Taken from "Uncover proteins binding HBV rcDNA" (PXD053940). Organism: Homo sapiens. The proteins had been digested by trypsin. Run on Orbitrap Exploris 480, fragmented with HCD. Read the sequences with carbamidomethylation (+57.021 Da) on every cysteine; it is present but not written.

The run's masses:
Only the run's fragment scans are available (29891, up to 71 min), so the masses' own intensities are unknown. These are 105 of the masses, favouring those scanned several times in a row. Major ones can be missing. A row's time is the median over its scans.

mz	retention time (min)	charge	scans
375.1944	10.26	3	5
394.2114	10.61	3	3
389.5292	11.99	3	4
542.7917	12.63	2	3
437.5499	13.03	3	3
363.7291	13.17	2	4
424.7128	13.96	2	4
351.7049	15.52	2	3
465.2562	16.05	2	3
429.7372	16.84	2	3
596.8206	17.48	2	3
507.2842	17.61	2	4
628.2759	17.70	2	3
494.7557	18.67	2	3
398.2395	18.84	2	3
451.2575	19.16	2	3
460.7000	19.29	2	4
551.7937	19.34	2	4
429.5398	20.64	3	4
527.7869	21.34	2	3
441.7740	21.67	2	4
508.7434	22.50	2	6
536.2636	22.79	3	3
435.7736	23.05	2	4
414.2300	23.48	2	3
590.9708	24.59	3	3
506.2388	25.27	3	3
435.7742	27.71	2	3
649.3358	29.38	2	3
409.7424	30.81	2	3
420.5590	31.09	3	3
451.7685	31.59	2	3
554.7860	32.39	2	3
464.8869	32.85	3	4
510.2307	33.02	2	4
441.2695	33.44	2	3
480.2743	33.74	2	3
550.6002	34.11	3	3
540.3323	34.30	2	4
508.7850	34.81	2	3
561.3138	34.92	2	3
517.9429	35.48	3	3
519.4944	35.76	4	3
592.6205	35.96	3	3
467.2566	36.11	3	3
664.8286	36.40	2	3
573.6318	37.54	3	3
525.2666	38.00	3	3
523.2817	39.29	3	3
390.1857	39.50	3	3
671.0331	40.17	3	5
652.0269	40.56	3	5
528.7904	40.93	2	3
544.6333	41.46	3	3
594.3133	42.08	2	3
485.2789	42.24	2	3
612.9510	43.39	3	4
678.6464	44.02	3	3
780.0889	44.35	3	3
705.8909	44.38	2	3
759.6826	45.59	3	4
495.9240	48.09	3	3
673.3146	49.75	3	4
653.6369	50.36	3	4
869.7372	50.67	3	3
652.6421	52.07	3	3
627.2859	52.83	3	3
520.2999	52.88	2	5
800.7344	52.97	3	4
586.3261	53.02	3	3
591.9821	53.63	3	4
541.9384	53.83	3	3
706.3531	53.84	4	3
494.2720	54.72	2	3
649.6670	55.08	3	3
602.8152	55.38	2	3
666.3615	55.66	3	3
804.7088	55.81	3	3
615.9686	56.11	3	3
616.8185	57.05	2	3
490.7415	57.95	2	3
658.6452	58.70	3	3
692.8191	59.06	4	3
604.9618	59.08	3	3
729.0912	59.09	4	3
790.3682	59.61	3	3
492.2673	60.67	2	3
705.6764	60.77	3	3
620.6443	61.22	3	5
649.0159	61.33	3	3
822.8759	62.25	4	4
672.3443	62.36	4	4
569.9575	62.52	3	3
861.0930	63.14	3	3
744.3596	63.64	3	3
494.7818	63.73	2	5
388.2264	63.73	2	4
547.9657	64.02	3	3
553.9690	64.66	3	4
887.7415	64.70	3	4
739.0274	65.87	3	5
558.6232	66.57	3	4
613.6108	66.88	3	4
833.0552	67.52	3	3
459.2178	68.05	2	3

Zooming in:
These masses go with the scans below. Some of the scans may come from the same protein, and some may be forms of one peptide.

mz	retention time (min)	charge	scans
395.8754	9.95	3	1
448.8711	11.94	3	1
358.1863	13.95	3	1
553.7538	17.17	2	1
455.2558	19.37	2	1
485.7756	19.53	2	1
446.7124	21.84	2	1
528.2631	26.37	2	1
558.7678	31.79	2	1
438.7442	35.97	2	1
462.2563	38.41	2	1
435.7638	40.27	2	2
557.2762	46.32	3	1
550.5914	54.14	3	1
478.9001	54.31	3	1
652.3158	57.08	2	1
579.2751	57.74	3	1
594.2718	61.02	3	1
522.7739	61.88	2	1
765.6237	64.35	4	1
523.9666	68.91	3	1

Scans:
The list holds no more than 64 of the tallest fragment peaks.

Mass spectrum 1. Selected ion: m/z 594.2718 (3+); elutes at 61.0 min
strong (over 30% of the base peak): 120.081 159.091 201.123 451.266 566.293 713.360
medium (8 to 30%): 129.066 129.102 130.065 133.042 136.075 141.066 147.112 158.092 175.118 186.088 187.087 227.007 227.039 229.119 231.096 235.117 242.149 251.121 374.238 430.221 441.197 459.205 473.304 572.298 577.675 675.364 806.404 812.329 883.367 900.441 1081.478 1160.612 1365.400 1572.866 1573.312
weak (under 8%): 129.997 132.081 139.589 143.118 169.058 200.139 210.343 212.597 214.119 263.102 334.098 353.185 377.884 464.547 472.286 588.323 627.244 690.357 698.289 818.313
Best hit: DLTEIQCDMSDVNLK [99%]
From: Microtubule-actin cross-linking factor 1, isoforms 1/2/3/4/5 (MACF1, Q9UPN3)
Ions assigned: [(129.102, "y1-H2O"), (133.042, "imm(C(cam))"), (147.112, "y1"), (201.123, "a2"), (229.119, "b2"), (374.238, "y3"), (441.197, "b4-H2O"), (459.205, "b4"), (473.304, "y4"), (572.298, "b5"), (675.364, "y6"), (806.404, "y7"), (1081.478, "y9")]

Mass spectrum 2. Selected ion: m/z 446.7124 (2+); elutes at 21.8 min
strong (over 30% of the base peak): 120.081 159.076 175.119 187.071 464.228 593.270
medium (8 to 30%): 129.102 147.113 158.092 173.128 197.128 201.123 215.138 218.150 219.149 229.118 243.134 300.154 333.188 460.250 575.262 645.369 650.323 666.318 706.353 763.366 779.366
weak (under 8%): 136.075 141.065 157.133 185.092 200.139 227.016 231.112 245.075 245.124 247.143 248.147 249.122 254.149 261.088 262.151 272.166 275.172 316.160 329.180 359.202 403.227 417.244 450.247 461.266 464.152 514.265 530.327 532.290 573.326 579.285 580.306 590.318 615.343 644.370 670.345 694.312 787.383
Best hit: DAIEMASR [99%]
From: Microtubule-actin cross-linking factor 1, isoforms 1/2/3/4/5 (MACF1, Q9UPN3)
Ions assigned: [(158.092, "y1-NH3"), (159.076, "a2"), (175.119, "y1"), (187.071, "b2"), (215.138, "internal-IE-CO"), (243.134, "internal-IE"), (245.124, "y2-NH3"), (261.088, "internal-EM"), (262.151, "y2"), (300.154, "b3"), (316.160, "y3-NH3"), (333.188, "y3"), (464.228, "y4"), (575.262, "y5-H2O"), (593.270, "y5"), (706.353, "y6")]

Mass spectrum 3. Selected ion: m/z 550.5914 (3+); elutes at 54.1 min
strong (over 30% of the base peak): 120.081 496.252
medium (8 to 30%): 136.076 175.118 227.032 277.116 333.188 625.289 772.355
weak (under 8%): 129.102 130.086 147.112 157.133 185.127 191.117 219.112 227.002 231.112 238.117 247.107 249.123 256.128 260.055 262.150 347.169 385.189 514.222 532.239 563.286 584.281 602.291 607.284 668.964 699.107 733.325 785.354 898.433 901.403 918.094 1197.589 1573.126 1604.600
Best hit: FAQPGTFEFEYASR [99%]
From: Paraspeckle component 1 (PSPC1, Q8WXF1)
Ions assigned: [(120.081, "imm(F)"), (136.076, "imm(Y)"), (175.118, "y1"), (191.117, "a2"), (219.112, "b2"), (231.112, "internal-TF-H2O"), (238.117, "internal-PGT-H2O"), (249.123, "internal-TF"), (256.128, "internal-PGT"), (262.150, "y2"), (277.116, "internal-FE"), (333.188, "y3"), (347.169, "b3"), (496.252, "y4"), (532.239, "internal-PGTFE"), (584.281, "b6-H2O"), (602.291, "b6"), (607.284, "y5-H2O"), (625.289, "y5"), (772.355, "y6"), (901.403, "y7")]

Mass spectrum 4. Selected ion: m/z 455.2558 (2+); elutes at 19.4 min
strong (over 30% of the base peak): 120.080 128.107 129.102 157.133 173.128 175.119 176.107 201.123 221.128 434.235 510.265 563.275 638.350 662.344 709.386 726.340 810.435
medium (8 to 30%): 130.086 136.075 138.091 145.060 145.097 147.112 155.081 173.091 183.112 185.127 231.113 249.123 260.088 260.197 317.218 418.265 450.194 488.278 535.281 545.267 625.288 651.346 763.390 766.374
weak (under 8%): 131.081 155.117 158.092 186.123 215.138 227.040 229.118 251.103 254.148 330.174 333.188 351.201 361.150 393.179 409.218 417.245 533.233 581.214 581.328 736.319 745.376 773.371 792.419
Best hit: VTAGYTGIK [99%]
From: Microtubule-actin cross-linking factor 1, isoforms 1/2/3/4/5 (MACF1, Q9UPN3)
Ions assigned: [(129.102, "y1-H2O"), (130.086, "y1-NH3"), (136.075, "imm(Y)"), (147.112, "y1"), (173.128, "a2"), (183.112, "b2-H2O"), (201.123, "b2"), (254.148, "b3-H2O"), (260.197, "y2"), (317.218, "y3"), (393.179, "internal-TAGY"), (418.265, "y4"), (581.328, "y5"), (638.350, "y6"), (709.386, "y7"), (763.390, "b8"), (792.419, "y8-H2O"), (810.435, "y8")]
Likely co-fragmented peptide: FTVETASR, 2+, precursor 455.73. Ions: y1 175.119, b2 249.123, y3 333.188, y4 434.235, y5 563.275, y6 662.344

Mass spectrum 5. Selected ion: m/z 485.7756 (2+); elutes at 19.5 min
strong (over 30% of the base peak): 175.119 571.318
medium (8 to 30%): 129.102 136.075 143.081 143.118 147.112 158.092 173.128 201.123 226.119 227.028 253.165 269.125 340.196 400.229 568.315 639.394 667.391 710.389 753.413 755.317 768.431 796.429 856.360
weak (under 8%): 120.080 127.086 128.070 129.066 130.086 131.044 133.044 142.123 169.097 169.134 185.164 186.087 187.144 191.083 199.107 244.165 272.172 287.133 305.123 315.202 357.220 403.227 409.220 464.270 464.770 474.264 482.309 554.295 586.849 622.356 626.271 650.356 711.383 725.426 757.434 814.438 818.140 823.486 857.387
Best hit: (+43.01)-SLRPAVER [85%]
From: Microtubule-actin cross-linking factor 1, isoforms 1/2/3/4/5 (MACF1, Q9UPN3)
Ions assigned: [(131.044, "b1"), (158.092, "y1-NH3"), (169.097, "internal-PA"), (175.119, "y1"), (226.119, "b2-H2O"), (287.133, "y2-NH3"), (400.229, "b3"), (403.227, "y3"), (474.264, "y4"), (554.295, "y5-NH3"), (568.315, "b5"), (571.318, "y5"), (639.394, "a6"), (650.356, "b6-NH3"), (667.391, "b6"), (710.389, "y6-NH3"), (768.431, "a7"), (796.429, "b7"), (823.486, "y7-NH3")]

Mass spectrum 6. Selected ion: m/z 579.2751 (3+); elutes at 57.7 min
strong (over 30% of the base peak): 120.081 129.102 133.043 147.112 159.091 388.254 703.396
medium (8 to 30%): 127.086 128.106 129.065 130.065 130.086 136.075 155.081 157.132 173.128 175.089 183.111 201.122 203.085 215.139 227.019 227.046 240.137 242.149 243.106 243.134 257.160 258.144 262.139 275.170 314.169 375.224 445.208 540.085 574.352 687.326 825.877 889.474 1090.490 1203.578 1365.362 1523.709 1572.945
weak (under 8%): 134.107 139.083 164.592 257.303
Best hit: LEAMNQCWESVLQK [99%]
From: Microtubule-actin cross-linking factor 1, isoforms 1/2/3/4/5 (MACF1, Q9UPN3)
Ions assigned: [(129.102, "y1-H2O"), (130.086, "y1-NH3"), (133.043, "imm(C(cam))"), (147.112, "y1"), (159.091, "imm(W)"), (175.089, "internal-AM-CO"), (203.085, "internal-AM"), (215.139, "a2"), (242.149, "internal-LQ"), (243.106, "internal-NQ"), (243.134, "b2"), (257.160, "y2-H2O"), (258.144, "y2-NH3"), (275.170, "y2"), (314.169, "b3"), (388.254, "y3"), (445.208, "b4"), (574.352, "y5"), (703.396, "y6"), (889.474, "y7")]

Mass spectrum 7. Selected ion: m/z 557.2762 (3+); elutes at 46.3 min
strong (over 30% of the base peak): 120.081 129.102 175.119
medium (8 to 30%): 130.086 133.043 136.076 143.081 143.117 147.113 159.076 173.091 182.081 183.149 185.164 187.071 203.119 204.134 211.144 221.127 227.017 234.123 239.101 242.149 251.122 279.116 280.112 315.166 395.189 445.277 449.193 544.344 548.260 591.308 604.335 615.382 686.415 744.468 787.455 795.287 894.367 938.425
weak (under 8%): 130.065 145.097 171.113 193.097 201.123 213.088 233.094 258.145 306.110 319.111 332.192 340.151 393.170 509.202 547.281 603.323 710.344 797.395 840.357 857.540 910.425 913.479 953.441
Best hit: FMETADSTTAAVLQGK [99%]
From: Microtubule-actin cross-linking factor 1, isoforms 1/2/3/4/5 (MACF1, Q9UPN3)
Ions assigned: [(120.081, "imm(F)"), (129.102, "y1-H2O"), (130.086, "y1-NH3"), (147.113, "y1"), (204.134, "y2"), (242.149, "internal-AAV"), (251.122, "a2"), (279.116, "b2"), (315.166, "y3-NH3"), (332.192, "y3"), (445.277, "y4"), (509.202, "b4"), (544.344, "y5"), (615.382, "y6"), (686.415, "y7")]

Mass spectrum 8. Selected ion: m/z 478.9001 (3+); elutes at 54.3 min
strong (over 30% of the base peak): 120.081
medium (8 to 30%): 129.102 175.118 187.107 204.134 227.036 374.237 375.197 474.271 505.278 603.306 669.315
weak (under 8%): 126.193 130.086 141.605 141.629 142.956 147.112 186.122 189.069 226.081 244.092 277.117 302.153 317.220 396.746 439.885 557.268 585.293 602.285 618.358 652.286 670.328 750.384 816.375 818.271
Best hit: ENLEQAFEVAER [99%]
From: Microtubule-actin cross-linking factor 1, isoforms 1/2/3/4/5 (MACF1, Q9UPN3)
Ions assigned: [(120.081, "imm(F)"), (175.118, "y1"), (226.081, "b2-H2O"), (244.092, "b2"), (277.117, "internal-FE"), (302.153, "y5²⁺"), (375.197, "y3"), (474.271, "y4"), (585.293, "y5-H2O"), (603.306, "y5"), (750.384, "y6")]
Likely co-fragmented peptide: DVKPDNFLMGLGK, 3+, precursor 478.59. Ions: y1 147.112, y2 204.134, y4 374.237, y5 505.278, y6 618.358, b6 669.315

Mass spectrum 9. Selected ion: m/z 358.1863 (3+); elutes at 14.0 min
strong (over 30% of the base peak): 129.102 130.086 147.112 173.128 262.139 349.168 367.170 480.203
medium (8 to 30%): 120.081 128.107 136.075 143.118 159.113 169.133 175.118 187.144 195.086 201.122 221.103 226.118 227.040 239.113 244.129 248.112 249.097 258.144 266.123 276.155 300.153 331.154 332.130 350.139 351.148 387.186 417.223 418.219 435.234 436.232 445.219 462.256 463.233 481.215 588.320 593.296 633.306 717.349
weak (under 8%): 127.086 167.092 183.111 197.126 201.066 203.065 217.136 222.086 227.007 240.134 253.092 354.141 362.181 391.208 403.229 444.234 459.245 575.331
Best hit: QHTILMSDK [99%]
From: Microtubule-actin cross-linking factor 1, isoforms 1/2/3/4/5 (MACF1, Q9UPN3)
Ions assigned: [(129.102, "y1-H2O"), (130.086, "y1-NH3"), (147.112, "y1"), (244.129, "y2-H2O"), (248.112, "b2-H2O"), (249.097, "b2-NH3"), (262.139, "y2"), (266.123, "b2"), (331.154, "y3-H2O"), (349.168, "y3"), (350.139, "b3-NH3"), (367.170, "b3"), (463.233, "b4-NH3"), (480.203, "y4"), (575.331, "b5-H2O"), (593.296, "y5")]

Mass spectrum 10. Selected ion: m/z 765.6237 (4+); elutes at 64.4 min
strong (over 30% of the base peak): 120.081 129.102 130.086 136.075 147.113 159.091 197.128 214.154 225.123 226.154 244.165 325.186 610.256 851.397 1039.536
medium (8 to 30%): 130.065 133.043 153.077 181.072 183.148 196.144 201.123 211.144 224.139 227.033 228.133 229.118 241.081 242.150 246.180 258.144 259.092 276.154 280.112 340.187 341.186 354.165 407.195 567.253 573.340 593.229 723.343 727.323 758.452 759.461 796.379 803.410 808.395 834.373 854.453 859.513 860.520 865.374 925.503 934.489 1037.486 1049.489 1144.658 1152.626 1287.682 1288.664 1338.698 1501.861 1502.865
Best hit: QLEESASHLACFQAAESQLRPWLMEK [60%]
From: Microtubule-actin cross-linking factor 1, isoforms 1/2/3/4/5 (MACF1, Q9UPN3), if the peptide is right
Ions assigned: [(120.081, "imm(F)"), (129.102, "y1-H2O"), (130.086, "y1-NH3"), (133.043, "imm(C(cam))"), (147.113, "y1"), (159.091, "imm(W)"), (214.154, "a2"), (224.139, "b2-H2O"), (225.123, "b2-NH3"), (242.150, "b2"), (258.144, "y2-H2O"), (276.154, "y2"), (354.165, "b3-NH3"), (407.195, "y3"), (727.323, "b7-H2O"), (803.410, "y6"), (865.374, "b8-NH3"), (1049.489, "b10-NH3"), (1287.682, "y10")]

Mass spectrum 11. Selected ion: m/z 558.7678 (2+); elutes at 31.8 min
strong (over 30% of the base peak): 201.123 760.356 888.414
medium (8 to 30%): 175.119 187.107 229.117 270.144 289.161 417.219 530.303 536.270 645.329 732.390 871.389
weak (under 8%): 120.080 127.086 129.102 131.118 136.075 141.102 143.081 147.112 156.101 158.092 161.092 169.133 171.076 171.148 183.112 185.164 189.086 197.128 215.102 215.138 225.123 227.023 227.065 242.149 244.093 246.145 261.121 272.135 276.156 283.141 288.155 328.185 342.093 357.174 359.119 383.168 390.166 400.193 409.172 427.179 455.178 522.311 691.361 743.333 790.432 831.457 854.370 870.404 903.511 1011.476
Best hit: DLQDDIQNR [99%]
From: Microtubule-actin cross-linking factor 1, isoforms 1/2/3/4/5 (MACF1, Q9UPN3)
Ions assigned: [(158.092, "y1-NH3"), (175.119, "y1"), (201.123, "a2"), (229.117, "b2"), (242.149, "internal-LQ"), (244.093, "internal-QD"), (272.135, "y2-NH3"), (289.161, "y2"), (357.174, "b3"), (359.119, "internal-QDD"), (400.193, "y3-NH3"), (417.219, "y3"), (455.178, "b4-NH3"), (530.303, "y4"), (645.329, "y5"), (743.333, "y6-NH3"), (760.356, "y6"), (870.404, "y7-H2O"), (871.389, "y7-NH3"), (888.414, "y7")]

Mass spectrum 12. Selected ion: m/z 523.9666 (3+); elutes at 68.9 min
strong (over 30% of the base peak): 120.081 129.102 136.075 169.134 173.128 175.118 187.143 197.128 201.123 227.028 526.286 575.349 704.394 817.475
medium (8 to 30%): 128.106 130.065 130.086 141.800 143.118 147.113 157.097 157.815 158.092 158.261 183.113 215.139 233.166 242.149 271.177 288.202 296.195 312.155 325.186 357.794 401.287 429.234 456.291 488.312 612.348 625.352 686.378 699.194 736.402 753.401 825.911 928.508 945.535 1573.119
Best hit: VTLDPVQLESSLLR [99%]
From: Microtubule-actin cross-linking factor 1, isoforms 1/2/3/4/5 (MACF1, Q9UPN3)
Ions assigned: [(158.092, "y1-NH3"), (169.134, "internal-PV-CO"), (173.128, "a2"), (175.118, "y1"), (183.113, "b2-H2O"), (187.143, "internal-TL-CO"), (197.128, "internal-PV"), (201.123, "b2"), (215.139, "internal-TL"), (242.149, "internal-QL"), (271.177, "y2-NH3"), (288.202, "y2"), (296.195, "b3-H2O"), (312.155, "internal-DPV"), (325.186, "internal-PVQ"), (401.287, "y3"), (429.234, "b4"), (526.286, "b5"), (575.349, "y5"), (625.352, "b6"), (686.378, "y6-H2O"), (704.394, "y6"), (817.475, "y7"), (928.508, "y8-NH3"), (945.535, "y8")]

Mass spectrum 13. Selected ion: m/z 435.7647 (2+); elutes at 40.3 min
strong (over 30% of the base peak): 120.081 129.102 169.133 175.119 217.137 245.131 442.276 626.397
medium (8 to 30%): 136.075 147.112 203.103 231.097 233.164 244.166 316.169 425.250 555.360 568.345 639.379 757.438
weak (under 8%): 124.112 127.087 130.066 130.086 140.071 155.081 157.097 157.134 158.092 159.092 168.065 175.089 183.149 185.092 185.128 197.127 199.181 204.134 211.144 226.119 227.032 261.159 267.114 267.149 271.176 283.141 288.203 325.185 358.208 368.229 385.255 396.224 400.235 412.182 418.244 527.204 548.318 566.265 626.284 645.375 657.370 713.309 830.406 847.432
Best hit: LMALGPIR [99%]
From: Microtubule-actin cross-linking factor 1, isoforms 1/2/3/4/5 (MACF1, Q9UPN3)
Ions assigned: [(127.087, "internal-GP-CO"), (155.081, "internal-GP"), (157.134, "internal-AL-CO"), (158.092, "y1-NH3"), (175.119, "y1"), (183.149, "internal-PI-CO"), (185.128, "internal-AL"), (211.144, "internal-PI"), (217.137, "a2"), (245.131, "b2"), (271.176, "y2-NH3"), (288.203, "y2"), (316.169, "b3"), (368.229, "y3-NH3"), (385.255, "y3"), (425.250, "y4-NH3"), (442.276, "y4"), (555.360, "y5"), (626.397, "y6"), (757.438, "y7")]

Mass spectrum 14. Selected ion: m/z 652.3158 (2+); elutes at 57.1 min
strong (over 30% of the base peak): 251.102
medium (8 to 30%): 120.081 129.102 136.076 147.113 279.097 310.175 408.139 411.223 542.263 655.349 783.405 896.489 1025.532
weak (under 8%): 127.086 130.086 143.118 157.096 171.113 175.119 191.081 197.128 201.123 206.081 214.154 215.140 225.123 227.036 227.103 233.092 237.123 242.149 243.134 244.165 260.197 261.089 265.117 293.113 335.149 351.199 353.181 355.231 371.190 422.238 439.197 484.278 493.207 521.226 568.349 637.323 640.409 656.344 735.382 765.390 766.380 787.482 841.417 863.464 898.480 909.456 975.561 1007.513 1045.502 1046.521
Best hit: DYELQLMTYK [99%]
From: Microtubule-actin cross-linking factor 1, isoforms 1/2/3/4/5 (MACF1, Q9UPN3)
Ions assigned: [(129.102, "y1-H2O"), (130.086, "y1-NH3"), (136.076, "imm(Y)"), (147.113, "y1"), (214.154, "internal-LQ-CO"), (215.140, "internal-EL-CO"), (225.123, "internal-EL-H2O"), (237.123, "internal-TY-CO"), (242.149, "internal-LQ"), (243.134, "internal-EL"), (251.102, "a2"), (261.089, "b2-H2O"), (265.117, "internal-TY"), (279.097, "b2"), (293.113, "internal-YE"), (310.175, "y2"), (353.181, "internal-ELQ-H2O"), (355.231, "internal-LQL"), (371.190, "internal-ELQ"), (408.139, "b3"), (411.223, "y3"), (484.278, "internal-ELQL"), (521.226, "b4"), (542.263, "y4"), (655.349, "y5"), (765.390, "y6-H2O"), (766.380, "y6-NH3"), (783.405, "y6"), (896.489, "y7"), (1007.513, "y8-H2O"), (1025.532, "y8")]

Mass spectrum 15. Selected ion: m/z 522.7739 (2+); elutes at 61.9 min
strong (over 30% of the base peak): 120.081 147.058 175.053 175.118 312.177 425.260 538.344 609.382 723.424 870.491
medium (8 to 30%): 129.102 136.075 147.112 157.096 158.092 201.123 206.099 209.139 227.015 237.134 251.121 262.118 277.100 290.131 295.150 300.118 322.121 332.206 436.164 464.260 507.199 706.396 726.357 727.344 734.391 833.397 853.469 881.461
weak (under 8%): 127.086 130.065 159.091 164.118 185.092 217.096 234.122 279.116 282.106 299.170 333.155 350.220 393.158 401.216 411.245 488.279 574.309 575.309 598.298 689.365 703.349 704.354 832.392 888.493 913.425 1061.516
Best hit: (+43.01)-MFNALIHR [90%]
From: Microtubule-actin cross-linking factor 1, isoforms 1/2/3/4/5 (MACF1, Q9UPN3)
Ions assigned: [(120.081, "imm(F)"), (147.058, "a1"), (158.092, "y1-NH3"), (175.053, "b1"), (175.118, "y1"), (234.122, "internal-FN-CO"), (262.118, "internal-FN"), (295.150, "y2-NH3"), (299.170, "internal-NAL"), (312.177, "y2"), (322.121, "b2"), (333.155, "internal-FNA"), (425.260, "y3"), (436.164, "b3"), (507.199, "b4"), (538.344, "y4"), (609.382, "y5"), (706.396, "y6-NH3"), (723.424, "y6"), (853.469, "y7-NH3"), (870.491, "y7")]

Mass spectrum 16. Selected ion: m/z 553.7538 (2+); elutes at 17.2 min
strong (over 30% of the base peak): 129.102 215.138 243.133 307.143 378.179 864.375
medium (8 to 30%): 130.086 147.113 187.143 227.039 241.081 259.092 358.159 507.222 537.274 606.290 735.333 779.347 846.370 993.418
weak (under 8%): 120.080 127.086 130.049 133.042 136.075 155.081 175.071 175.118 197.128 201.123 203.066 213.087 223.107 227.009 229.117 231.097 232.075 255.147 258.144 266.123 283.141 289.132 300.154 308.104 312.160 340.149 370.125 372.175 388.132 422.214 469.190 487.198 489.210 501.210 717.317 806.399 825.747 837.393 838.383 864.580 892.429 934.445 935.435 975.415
Best hit: LEEEVEACK [99%]
From: Microtubule-actin cross-linking factor 1, isoforms 1/2/3/4/5 (MACF1, Q9UPN3)
Ions assigned: [(129.102, "y1-H2O"), (130.086, "y1-NH3"), (133.042, "imm(C(cam))"), (147.113, "y1"), (201.123, "internal-EV-CO"), (215.138, "a2"), (229.117, "internal-EV"), (231.097, "internal-EE-CO"), (232.075, "internal-AC"), (241.081, "internal-EE-H2O"), (243.133, "b2"), (259.092, "internal-EE"), (289.132, "y2-H2O"), (300.154, "internal-VEA"), (307.143, "y2"), (340.149, "internal-EEV-H2O"), (358.159, "internal-EEV"), (370.125, "internal-EEE-H2O"), (372.175, "b3"), (378.179, "y3"), (388.132, "internal-EEE"), (489.210, "y4-H2O"), (507.222, "y4"), (606.290, "y5"), (717.317, "y6-H2O"), (735.333, "y6"), (846.370, "y7-H2O"), (864.375, "y7"), (975.415, "y8-H2O"), (993.418, "y8")]

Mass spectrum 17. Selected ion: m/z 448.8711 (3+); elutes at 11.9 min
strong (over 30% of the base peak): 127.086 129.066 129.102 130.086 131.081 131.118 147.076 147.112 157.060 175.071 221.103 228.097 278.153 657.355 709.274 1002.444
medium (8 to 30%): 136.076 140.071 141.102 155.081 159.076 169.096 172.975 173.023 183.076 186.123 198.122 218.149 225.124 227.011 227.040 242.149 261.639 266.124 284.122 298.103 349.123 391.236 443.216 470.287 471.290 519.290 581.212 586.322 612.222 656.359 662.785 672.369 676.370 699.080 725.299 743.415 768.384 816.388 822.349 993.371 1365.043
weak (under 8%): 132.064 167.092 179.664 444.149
Best hit: SSAPGECHQIMK [99%]
From: Microtubule-actin cross-linking factor 1, isoforms 1/2/3/4/5 (MACF1, Q9UPN3)
Ions assigned: [(129.102, "y1-H2O"), (130.086, "y1-NH3"), (147.076, "a2"), (147.112, "y1"), (157.060, "b2-H2O"), (175.071, "b2"), (228.097, "b3-H2O"), (278.153, "y2"), (284.122, "internal-PGE"), (391.236, "y3"), (519.290, "y4"), (581.212, "internal-PGECH"), (656.359, "y5"), (709.274, "internal-PGECHQ"), (816.388, "y6"), (1002.444, "y8")]

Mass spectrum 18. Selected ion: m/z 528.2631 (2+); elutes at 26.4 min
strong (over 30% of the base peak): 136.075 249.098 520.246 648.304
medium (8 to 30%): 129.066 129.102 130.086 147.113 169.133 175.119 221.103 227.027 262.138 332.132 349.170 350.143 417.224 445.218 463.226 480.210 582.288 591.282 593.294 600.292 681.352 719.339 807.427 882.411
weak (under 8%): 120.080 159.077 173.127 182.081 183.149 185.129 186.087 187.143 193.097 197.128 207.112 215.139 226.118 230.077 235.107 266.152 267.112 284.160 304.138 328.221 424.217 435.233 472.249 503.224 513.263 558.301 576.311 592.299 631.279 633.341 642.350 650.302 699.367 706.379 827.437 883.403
Compared with scan 9, this peptide measures about 17.03 Da lighter. The peaks in common include that scan's y1, y2, y3, y4 and y5. Shifted by that mass: scan 9's b2 to 249.098, b3 to 350.143.
Best hit: (-17.03)-QHTILMSDK [99%]
From: Microtubule-actin cross-linking factor 1, isoforms 1/2/3/4/5 (MACF1, Q9UPN3)
Ions assigned: [(129.102, "y1-H2O"), (130.086, "y1-NH3"), (147.113, "y1"), (221.103, "a2"), (249.098, "b2"), (262.138, "y2"), (328.221, "internal-TIL"), (332.132, "b3-H2O"), (349.170, "y3"), (350.143, "b3"), (435.233, "a4"), (445.218, "b4-H2O"), (463.226, "b4"), (480.210, "y4"), (558.301, "b5-H2O"), (576.311, "b5"), (593.294, "y5"), (706.379, "y6"), (807.427, "y7")]

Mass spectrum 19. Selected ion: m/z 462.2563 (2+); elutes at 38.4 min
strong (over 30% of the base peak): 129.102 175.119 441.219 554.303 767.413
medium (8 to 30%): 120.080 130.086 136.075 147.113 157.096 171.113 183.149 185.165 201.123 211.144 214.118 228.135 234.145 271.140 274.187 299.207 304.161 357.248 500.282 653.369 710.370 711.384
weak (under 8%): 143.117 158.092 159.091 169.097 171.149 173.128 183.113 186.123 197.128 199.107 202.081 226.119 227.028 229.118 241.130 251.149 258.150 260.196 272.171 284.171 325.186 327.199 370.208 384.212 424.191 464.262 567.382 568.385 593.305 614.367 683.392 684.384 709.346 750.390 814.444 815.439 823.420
Best hit: (+43.01)-LGGVLHER [90%]
From: Microtubule-actin cross-linking factor 1, isoforms 1/2/3/4/5 (MACF1, Q9UPN3)
Ions assigned: [(129.102, "a1"), (157.096, "b1"), (158.092, "y1-NH3"), (175.119, "y1"), (186.123, "a2"), (214.118, "b2"), (251.149, "internal-LH"), (271.140, "b3"), (304.161, "y2"), (370.208, "b4"), (384.212, "y7²⁺"), (424.191, "y3-NH3"), (441.219, "y3"), (554.303, "y4"), (653.369, "y5"), (750.390, "y7-NH3"), (767.413, "y7")]

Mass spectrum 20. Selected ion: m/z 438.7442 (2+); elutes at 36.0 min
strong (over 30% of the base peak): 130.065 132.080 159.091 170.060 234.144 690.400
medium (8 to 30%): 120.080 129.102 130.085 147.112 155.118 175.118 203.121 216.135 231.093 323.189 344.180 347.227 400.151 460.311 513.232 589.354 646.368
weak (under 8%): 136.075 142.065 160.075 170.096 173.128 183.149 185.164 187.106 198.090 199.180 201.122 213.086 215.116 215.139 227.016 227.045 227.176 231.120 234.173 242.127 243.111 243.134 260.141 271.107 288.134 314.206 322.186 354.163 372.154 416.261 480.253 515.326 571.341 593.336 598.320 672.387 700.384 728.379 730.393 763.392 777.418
Best hit: WTELLSK [99%]
From: Microtubule-actin cross-linking factor 1, isoforms 1/2/3/4/5 (MACF1, Q9UPN3)
Ions assigned: [(129.102, "y1-H2O"), (130.085, "y1-NH3"), (147.112, "y1"), (159.091, "imm(W)"), (173.128, "internal-LS-CO"), (199.180, "internal-LL-CO"), (201.122, "internal-LS"), (215.139, "internal-EL-CO"), (216.135, "y2-H2O"), (227.176, "internal-LL"), (234.144, "y2"), (243.134, "internal-EL"), (260.141, "a2"), (288.134, "b2"), (314.206, "internal-LLS"), (344.180, "internal-TEL"), (347.227, "y3"), (460.311, "y4"), (571.341, "y5-H2O"), (589.354, "y5"), (672.387, "y6-H2O"), (690.400, "y6")]

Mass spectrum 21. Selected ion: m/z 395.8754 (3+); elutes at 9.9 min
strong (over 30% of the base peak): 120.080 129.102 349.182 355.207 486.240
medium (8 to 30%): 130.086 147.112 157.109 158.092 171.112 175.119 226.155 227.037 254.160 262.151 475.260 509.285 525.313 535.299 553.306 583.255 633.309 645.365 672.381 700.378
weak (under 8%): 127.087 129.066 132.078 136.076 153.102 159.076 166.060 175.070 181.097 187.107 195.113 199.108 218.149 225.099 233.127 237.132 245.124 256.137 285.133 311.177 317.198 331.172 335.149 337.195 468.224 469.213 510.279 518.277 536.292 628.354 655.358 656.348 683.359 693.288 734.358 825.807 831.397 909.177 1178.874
Best hit: RPTPTFHSSR [99%]
From: Microtubule-actin cross-linking factor 1, isoforms 1/2/3/4/5 (MACF1, Q9UPN3)
Ions assigned: [(120.080, "imm(F)"), (157.109, "y1-H2O"), (158.092, "y1-NH3"), (171.112, "internal-PT-CO"), (175.070, "internal-SS"), (175.119, "y1"), (181.097, "internal-PT-H2O"), (199.108, "internal-PT"), (225.099, "internal-HS"), (237.132, "b2-NH3"), (245.124, "y2-NH3"), (254.160, "b2"), (262.151, "y2"), (285.133, "internal-FH"), (331.172, "y3-H2O"), (337.195, "b3-H2O"), (349.182, "y3"), (355.207, "b3"), (469.213, "y4-NH3"), (486.240, "y4"), (525.313, "a5"), (535.299, "b5-H2O"), (553.306, "b5"), (633.309, "y5"), (672.381, "a6"), (700.378, "b6"), (734.358, "y6")]

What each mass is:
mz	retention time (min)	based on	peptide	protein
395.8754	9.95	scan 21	RPTPTFHSSR	MACF1
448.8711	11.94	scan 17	SSAPGECHQIMK	MACF1
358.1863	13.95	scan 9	QHTILMSDK	MACF1
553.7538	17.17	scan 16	LEEEVEACK	MACF1
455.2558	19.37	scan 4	VTAGYTGIK	MACF1
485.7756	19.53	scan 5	(+43.01)-SLRPAVER	MACF1
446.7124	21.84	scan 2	DAIEMASR	MACF1
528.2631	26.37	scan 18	(-17.03)-QHTILMSDK	MACF1
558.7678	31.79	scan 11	DLQDDIQNR	MACF1
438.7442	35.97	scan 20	WTELLSK	MACF1
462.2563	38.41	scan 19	(+43.01)-LGGVLHER	MACF1
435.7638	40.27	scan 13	LMALGPIR	MACF1
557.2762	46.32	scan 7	FMETADSTTAAVLQGK	MACF1
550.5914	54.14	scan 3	FAQPGTFEFEYASR	PSPC1
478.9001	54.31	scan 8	ENLEQAFEVAER	MACF1
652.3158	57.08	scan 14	DYELQLMTYK	MACF1
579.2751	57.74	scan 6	LEAMNQCWESVLQK	MACF1
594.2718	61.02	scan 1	DLTEIQCDMSDVNLK	MACF1
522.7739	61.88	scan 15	(+43.01)-MFNALIHR	MACF1
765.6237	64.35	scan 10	QLEESASHLACFQAAESQLRPWLMEK (uncertain)	MACF1, if the peptide is right
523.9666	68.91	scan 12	VTLDPVQLESSLLR	MACF1

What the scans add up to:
- Scans 1, 2, 4, 5, 6, 7, 8, 9, 11, 12, 13, 14, 15, 16, 17, 18, 19, 20 and 21: 18 peptides of Microtubule-actin cross-linking factor 1, isoforms 1/2/3/4/5 (MACF1, Q9UPN3). These scans cover residues 207-215, 228-235, 253-264, 332-340, 418-425, 928-935, 980-991, 1018-1026, 1349-1358, 3661-3669, 4179-4194, 4431-4445, 4449-4456, 4936-4949, 5434-5440, 5694-5701, 6306-6319 and 7271-7280 of its 7388 residues. Scan 10 may belong here too.